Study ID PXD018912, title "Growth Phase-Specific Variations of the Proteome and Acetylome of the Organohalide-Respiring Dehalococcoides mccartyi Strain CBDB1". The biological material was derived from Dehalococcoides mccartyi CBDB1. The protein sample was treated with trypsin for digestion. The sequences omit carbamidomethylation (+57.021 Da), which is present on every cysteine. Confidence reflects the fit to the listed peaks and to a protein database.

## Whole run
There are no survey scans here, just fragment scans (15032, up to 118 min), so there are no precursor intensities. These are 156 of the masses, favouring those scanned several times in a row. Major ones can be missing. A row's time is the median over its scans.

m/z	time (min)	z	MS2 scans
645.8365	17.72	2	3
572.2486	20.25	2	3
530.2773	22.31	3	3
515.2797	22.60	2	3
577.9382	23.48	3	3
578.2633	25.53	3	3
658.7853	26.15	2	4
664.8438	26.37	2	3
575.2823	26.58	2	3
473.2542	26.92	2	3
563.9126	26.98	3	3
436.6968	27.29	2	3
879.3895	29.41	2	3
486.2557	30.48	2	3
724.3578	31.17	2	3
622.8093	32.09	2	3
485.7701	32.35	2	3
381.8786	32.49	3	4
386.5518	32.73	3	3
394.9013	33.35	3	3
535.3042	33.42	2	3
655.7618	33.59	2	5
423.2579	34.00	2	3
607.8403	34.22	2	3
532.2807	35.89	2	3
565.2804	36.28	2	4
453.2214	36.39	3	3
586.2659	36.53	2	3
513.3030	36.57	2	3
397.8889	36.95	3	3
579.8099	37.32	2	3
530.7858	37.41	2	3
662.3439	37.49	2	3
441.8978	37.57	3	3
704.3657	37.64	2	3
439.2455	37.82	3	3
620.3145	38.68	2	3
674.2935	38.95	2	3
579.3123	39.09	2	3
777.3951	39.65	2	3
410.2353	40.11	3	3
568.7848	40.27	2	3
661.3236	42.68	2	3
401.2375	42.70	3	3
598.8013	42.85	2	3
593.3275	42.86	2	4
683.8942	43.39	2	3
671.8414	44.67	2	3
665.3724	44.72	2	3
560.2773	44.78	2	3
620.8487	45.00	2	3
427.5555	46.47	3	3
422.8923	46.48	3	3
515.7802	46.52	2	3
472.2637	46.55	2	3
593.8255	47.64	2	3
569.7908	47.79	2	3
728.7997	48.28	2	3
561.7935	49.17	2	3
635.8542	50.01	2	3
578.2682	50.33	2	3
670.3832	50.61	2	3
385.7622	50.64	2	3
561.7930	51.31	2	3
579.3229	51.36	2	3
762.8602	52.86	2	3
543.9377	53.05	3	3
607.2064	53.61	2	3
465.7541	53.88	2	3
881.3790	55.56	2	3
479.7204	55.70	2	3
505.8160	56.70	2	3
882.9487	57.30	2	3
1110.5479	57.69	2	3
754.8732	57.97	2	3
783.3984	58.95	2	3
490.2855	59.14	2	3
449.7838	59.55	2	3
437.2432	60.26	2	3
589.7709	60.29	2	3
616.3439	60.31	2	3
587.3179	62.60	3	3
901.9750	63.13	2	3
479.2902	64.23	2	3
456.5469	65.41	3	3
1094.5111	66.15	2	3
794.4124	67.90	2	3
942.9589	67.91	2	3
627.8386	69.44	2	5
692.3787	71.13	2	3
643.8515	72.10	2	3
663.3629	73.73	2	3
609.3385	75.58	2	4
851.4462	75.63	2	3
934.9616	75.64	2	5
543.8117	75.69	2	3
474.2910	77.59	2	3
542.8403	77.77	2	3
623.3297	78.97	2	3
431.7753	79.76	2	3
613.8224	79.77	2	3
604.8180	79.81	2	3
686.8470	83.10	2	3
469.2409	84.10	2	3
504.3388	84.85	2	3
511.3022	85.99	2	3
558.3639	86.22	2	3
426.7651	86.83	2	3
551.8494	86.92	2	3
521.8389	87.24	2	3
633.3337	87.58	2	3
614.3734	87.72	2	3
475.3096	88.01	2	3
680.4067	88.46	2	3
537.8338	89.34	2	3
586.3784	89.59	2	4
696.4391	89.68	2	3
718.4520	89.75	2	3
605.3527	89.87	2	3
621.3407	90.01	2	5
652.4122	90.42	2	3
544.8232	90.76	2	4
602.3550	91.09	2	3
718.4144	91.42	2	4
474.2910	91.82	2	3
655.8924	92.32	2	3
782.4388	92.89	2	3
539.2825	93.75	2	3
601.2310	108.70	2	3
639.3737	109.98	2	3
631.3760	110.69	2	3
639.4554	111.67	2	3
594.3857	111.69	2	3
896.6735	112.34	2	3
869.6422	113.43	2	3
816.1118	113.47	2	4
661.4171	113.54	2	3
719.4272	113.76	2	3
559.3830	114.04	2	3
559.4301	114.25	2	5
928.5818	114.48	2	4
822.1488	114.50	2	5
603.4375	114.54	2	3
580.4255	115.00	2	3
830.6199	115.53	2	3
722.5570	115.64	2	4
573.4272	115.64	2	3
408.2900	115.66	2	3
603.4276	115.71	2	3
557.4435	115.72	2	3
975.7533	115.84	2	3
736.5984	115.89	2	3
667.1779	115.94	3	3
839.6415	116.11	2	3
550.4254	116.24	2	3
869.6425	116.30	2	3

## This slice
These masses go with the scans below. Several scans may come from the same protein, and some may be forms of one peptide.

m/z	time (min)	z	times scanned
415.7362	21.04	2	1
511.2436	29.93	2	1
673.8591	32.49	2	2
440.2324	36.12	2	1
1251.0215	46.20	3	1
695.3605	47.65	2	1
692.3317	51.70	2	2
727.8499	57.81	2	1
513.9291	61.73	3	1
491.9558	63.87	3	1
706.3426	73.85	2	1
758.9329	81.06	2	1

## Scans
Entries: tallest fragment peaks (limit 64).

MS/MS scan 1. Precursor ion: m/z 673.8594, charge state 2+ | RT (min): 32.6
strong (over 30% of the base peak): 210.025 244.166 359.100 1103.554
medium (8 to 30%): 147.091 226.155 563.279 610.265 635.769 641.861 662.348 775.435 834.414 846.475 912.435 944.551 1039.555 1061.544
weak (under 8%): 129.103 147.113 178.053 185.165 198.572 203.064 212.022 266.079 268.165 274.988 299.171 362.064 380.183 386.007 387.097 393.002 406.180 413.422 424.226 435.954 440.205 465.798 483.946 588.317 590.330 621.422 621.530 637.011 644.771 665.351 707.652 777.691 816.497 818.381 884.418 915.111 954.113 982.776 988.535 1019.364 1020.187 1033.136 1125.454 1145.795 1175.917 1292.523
Likeliest peptide: ATLGGLTAM(ox)RDPK (likely, 75%) / none of these (unlikely, 25%)
Ion assignments:
y1: 147.113
y2: 244.166
y7: 834.414
y10: 1061.544
b10: 988.535
b11: 1103.554
y1-H2O: 129.103
y2-H2O: 226.155
b3-H2O: 268.165
b11-CH4SO: 1039.555
parent-CH4SO++: 641.861
parent-NH3++: 665.351
Another precursor seems to contribute: LGQTTAIVGGTGSGK (2+, m/z 673.87): b3 299.171, y7 563.279, y8 662.348, y9 775.435, y10 846.475

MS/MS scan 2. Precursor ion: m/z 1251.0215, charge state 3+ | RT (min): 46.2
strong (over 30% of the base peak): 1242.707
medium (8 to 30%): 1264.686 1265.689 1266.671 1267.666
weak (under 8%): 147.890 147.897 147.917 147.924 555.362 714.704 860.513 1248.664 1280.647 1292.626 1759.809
Likeliest peptide: no reliable match

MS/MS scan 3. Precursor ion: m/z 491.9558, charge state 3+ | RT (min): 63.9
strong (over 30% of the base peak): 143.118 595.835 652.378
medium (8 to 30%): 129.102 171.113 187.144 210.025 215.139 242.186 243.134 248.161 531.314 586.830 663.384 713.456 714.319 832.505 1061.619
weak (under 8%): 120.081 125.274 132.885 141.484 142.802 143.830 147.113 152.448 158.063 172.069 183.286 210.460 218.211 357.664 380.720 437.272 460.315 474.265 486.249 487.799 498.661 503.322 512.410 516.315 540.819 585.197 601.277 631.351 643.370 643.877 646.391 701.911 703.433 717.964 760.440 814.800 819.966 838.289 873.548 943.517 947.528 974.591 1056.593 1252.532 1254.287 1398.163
Likeliest peptide: AVLESTGIKDVLTK (confident, 99%)
Ion assignments:
y1: 147.113
y2: 248.161
y4: 460.315
y6: 703.433
y8: 873.548
y8++: 437.272
y9: 974.591
y9++: 487.799
y10: 1061.619
y10++: 531.314
y11++: 595.835
y12++: 652.378
y13++: 701.911
b2: 171.113
y1-H2O: 129.102
y11-H2O++: 586.830
y12-H2O++: 643.370
a2: 143.118
internal LT-CO: 187.144
internal LT: 215.139
internal IK: 242.186
internal LE: 243.134
y12-H2O++ M+1: 643.877

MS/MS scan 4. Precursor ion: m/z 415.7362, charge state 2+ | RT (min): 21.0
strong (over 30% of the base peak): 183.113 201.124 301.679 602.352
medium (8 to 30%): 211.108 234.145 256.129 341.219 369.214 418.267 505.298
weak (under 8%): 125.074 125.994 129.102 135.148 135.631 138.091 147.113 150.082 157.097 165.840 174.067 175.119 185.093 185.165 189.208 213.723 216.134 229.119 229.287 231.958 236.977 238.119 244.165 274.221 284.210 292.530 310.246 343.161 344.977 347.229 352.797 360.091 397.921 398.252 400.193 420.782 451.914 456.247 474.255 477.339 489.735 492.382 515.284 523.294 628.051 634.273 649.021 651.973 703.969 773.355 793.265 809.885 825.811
Likeliest peptide: EVPSAISK (probable, 95%)
Ion assignments:
y1: 147.113
y2: 234.145
y3: 347.229
y4: 418.267
y5: 505.298
y6: 602.352
y6++: 301.679
b2: 229.119
y1-H2O: 129.102
y2-H2O: 216.134
b2-H2O: 211.108
a2: 201.124
internal PS-CO: 157.097
internal PS: 185.093
internal PSA-H2O: 238.119
internal PSA: 256.129
internal PSAI: 369.214
internal PSAIS: 456.247

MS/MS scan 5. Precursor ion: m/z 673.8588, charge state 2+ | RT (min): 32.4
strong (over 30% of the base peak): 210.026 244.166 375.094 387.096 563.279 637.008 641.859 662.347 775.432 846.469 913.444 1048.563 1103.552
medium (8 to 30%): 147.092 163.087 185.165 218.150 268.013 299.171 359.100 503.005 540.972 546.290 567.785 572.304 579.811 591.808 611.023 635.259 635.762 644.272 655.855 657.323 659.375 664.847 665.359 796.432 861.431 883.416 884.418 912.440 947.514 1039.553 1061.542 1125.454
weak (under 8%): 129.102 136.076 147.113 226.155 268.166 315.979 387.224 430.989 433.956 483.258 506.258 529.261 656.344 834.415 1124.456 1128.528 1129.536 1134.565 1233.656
Likeliest peptide: ATLGGLTAM(ox)RDPK (likely, 80%) / none of these (unlikely, 20%)
Ion assignments:
y1: 147.113
y2: 244.166
y7: 834.415
y10: 1061.542
b11: 1103.552
y1-H2O: 129.102
y2-H2O: 226.155
b3-H2O: 268.166
b11-CH4SO: 1039.553
parent-CH4SO++: 641.859
parent-H2O++: 664.847
Another precursor seems to contribute: LGQTTAIVGGTGSGK (2+, m/z 673.87): b3 299.171, y6 506.258, y7 563.279, b6 572.304, y8 662.347, y9 775.432, y10 846.469, y11 947.514, y12 1048.563

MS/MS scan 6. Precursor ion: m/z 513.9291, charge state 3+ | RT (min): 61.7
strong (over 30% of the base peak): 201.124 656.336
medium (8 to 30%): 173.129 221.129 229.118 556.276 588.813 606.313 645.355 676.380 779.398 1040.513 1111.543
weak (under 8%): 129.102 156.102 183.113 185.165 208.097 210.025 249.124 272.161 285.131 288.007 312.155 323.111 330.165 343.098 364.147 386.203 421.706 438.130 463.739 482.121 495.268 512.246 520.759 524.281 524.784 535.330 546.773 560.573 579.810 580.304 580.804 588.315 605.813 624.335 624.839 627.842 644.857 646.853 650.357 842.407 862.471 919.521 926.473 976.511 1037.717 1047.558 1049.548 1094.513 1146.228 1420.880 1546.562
Likeliest peptide: DITVANFEDIM(ox)KK (confident, 99%)
Ion assignments:
y4: 535.330
y5: 650.357
y6: 779.398
y7: 926.473
y7++: 463.739
y8: 1040.513
y8++: 520.759
y9: 1111.543
y9++: 556.276
y10++: 605.813
y11++: 656.336
b2: 229.118
b3: 330.165
y1-H2O: 129.102
y7-CH4SO: 862.471
y8-CH4SO: 976.511
y8-NH3++: 512.246
y9-NH3: 1094.513
y9-CH4SO++: 524.281
y11-CH4SO++: 624.335
b3-H2O: 312.155
a2: 201.124
internal TVA: 272.161
internal TVAN: 386.203
y9-CH4SO++ M+1: 524.784
y10++ M+1: 606.313

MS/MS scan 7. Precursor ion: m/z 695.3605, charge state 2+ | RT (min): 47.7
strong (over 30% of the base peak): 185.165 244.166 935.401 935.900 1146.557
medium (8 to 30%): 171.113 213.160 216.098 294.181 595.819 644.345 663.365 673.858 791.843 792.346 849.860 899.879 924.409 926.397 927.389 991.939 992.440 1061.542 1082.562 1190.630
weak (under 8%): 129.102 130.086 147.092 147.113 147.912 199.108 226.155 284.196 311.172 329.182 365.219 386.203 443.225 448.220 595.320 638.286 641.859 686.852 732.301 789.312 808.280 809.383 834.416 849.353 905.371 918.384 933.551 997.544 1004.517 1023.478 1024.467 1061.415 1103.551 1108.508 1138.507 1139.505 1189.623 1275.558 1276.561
Likeliest peptide: (carb)-ATLGGLTAM(ox)RDPK (likely, 80%) / none of these (unlikely, 20%)
Ion assignments:
y1: 147.113
y2: 244.166
y7: 834.416
y9: 1004.517
y10: 1061.542
b2: 216.098
b3: 329.182
b4: 386.203
b5: 443.225
b11: 1146.557
y1-H2O: 129.102
y1-NH3: 130.086
y2-H2O: 226.155
y10-CH4SO: 997.544
b3-H2O: 311.172
b11-CH4SO: 1082.562
parent-CH4SO++: 663.365
parent-NH3++: 686.852

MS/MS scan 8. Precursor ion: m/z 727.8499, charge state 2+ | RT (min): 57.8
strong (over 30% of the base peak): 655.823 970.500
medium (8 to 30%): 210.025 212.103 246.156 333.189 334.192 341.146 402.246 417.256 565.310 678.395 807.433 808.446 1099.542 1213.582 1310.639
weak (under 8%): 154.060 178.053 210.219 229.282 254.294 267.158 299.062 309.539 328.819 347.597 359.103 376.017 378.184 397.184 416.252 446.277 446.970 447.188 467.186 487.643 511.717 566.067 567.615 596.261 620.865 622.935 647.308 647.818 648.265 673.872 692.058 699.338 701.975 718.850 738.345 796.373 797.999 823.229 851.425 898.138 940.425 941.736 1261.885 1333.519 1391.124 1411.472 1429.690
Likeliest peptide: GSPNEYEIYGVRA (confident, 99%)
Ion assignments:
y2: 246.156
y4: 402.246
y5: 565.310
y6: 678.395
y7: 807.433
y8: 970.500
y9: 1099.542
y10: 1213.582
y11: 1310.639
y11++: 655.823
y12++: 699.338
b6: 648.265
y11-NH3++: 647.308
b5-H2O: 467.186
parent-H2O++: 718.850
internal PN: 212.103
internal PNE: 341.146

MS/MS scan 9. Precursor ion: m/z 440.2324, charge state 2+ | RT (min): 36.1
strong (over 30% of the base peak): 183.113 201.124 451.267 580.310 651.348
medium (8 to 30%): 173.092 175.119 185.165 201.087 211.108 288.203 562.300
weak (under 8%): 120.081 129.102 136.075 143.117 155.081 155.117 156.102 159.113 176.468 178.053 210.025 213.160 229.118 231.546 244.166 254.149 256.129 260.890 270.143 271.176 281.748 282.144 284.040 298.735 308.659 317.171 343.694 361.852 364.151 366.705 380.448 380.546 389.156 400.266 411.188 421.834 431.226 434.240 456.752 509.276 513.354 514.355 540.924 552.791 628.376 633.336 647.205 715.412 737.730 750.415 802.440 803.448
Likeliest peptide: EVAEYLR (confident, 99%)
Ion assignments:
y1: 175.119
y2: 288.203
y3: 451.267
y4: 580.310
y5: 651.348
y6: 750.415
b2: 229.118
y2-NH3: 271.176
y3-NH3: 434.240
y4-H2O: 562.300
y5-H2O: 633.336
y5-H2O++: 317.171
y6-H2O++: 366.705
b2-H2O: 211.108
b3-H2O: 282.144
b4-H2O: 411.188
a2: 201.124
parent-H2O++: 431.226
internal AE-CO: 173.092
internal AE: 201.087
internal AEY: 364.151
Imm-Y: 136.075

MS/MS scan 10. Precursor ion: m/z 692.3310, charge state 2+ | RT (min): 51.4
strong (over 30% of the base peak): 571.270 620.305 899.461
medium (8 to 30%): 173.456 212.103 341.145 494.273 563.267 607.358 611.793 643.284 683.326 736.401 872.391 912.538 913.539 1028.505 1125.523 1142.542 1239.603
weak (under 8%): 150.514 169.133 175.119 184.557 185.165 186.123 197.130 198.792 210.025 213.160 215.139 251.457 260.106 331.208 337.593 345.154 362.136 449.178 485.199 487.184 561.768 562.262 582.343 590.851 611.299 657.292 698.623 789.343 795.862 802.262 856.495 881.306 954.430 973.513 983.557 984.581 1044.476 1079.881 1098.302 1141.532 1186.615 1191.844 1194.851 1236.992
Compared with scan 8, this peptide measures about 71.04 Da lighter. Shifted by that mass: that scan's y2 to 175.119 (y1 here), y4 to 331.208 (y3 here), y5 to 494.273 (y4 here), y6 to 607.358 (y5 here), y7 to 736.401 (y6 here).
Likeliest peptide: GSPNEYEIYGVR (confident, 99%)
Ion assignments:
y1: 175.119
y3: 331.208
y4: 494.273
y5: 607.358
y6: 736.401
y7: 899.461
y8: 1028.505
y9: 1142.542
y10: 1239.603
y10++: 620.305
b5: 485.199
y9-NH3: 1125.523
y9-NH3++: 563.267
y10-H2O++: 611.299
y10-NH3++: 611.793
parent-H2O++: 683.326
internal PN: 212.103
internal PNE: 341.145

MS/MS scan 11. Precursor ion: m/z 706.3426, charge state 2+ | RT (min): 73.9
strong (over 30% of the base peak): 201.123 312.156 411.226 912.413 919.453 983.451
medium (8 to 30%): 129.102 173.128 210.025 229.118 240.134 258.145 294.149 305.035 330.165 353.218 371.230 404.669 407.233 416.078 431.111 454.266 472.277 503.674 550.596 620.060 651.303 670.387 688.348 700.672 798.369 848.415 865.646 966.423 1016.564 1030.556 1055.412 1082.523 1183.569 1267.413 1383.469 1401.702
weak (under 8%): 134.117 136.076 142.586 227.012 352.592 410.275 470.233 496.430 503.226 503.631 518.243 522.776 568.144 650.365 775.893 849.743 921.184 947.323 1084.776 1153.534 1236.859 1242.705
Relative to scan 6, the neutral mass is about 128.09 Da lighter. The peaks in common include that scan's b2 and b3. Shifted by that mass: that scan's y4 to 407.233 (y3 here), y6 to 651.303 (y5 here), y7 to 798.369 (y6 here), y8 to 912.413 (y7 here), y9 to 983.451 (y8 here).
Likeliest peptide: DITVANFEDIM(ox)K (confident, 99%)
Ion assignments:
y2: 294.149
y3: 407.233
y5: 651.303
y6: 798.369
y7: 912.413
y8: 983.451
y9: 1082.523
y10: 1183.569
b2: 229.118
b3: 330.165
y1-H2O: 129.102
y7-CH4SO: 848.415
y8-CH4SO: 919.453
y8-NH3: 966.423
b3-H2O: 312.156
b4-H2O: 411.226
a2: 201.123

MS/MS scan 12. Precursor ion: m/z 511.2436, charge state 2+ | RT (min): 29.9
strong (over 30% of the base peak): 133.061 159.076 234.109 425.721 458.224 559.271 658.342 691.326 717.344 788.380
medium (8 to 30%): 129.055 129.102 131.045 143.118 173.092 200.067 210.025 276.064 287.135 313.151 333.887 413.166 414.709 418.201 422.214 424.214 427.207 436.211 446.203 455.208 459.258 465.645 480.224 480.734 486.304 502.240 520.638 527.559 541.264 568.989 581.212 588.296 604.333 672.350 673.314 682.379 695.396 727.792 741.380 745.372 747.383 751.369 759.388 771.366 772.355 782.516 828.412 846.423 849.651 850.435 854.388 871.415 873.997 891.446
Likeliest peptide: (carb)-SSLKEEATGG (probable, 90%)
Ion assignments:
y2: 133.061
y3: 234.109
y7: 691.326
y9: 891.446
b1: 131.045
b4: 459.258
b5: 588.296
b6: 717.344
b7: 788.380
y4-H2O: 287.135
y7-H2O: 673.314
b2-H2O: 200.067
b3-H2O: 313.151
b8-H2O: 871.415
b8-H2O++: 436.211
parent-H2O++: 502.240
internal KEEA: 458.224

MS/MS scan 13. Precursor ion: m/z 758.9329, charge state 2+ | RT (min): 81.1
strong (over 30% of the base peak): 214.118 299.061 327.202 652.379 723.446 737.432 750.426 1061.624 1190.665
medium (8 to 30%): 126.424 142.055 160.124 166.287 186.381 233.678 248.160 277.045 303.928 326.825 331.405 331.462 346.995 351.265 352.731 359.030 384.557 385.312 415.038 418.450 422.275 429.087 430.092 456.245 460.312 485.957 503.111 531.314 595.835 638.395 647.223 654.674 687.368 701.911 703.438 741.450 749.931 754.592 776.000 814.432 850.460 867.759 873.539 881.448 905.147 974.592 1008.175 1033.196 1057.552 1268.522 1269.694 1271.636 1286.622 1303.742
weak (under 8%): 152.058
Against scan 3, the neutral mass is about 43.01 Da heavier. Shared peaks include that scan's y6, y8, y9, y10, y10++, y11++, y12++ and y13++. Shifted by that mass: that scan's b2 to 214.118.
Likeliest peptide: (carb)-AVLESTGIKDVLTK (probable, 85%) / none of these (unlikely, 15%)
Ion assignments:
y2: 248.160
y4: 460.312
y6: 703.438
y8: 873.539
y9: 974.592
y10: 1061.624
y10++: 531.314
y11: 1190.665
y11++: 595.835
y12: 1303.742
y12++: 652.379
y13++: 701.911
b2: 214.118
b3: 327.202
b4: 456.245
b8: 814.432
b10: 1057.552
b12: 1269.694
parent-H2O++: 749.931
parent-NH3++: 750.426

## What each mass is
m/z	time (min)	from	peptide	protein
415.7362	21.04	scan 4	EVPSAISK	rpsE
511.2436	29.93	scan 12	(carb)-SSLKEEATGG	rpsE
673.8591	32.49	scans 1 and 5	ATLGGLTAM(ox)RDPK (uncertain)	rpsE, if the peptide is right
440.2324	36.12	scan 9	EVAEYLR	DNA-binding response regulator (A0A916KMX8)
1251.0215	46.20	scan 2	unknown	-
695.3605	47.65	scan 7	(carb)-ATLGGLTAM(ox)RDPK (uncertain)	rpsE, if the peptide is right
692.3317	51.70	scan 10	GSPNEYEIYGVR	porA
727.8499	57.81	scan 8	GSPNEYEIYGVRA	porA
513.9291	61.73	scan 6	DITVANFEDIM(ox)KK	porA
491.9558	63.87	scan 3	AVLESTGIKDVLTK	rpsE
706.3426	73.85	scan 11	DITVANFEDIM(ox)K	porA
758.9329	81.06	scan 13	(carb)-AVLESTGIKDVLTK	rpsE

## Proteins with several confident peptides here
- Scans 3, 4, 12 and 13: 3 peptides of Small ribosomal subunit protein uS5 (rpsE, Q3ZZQ7). These scans cover residues 59-66, 117-130 and 163-172 of its 172 residues. Scans 1, 5 and 7 may belong here too.
- Scans 6, 8, 10 and 11: 4 peptides of Pyruvic-ferredoxin oxidoreductase, alpha subunit (porA, A0A916P4A3). These scans cover residues 358-370 and 378-390 of its 390 residues.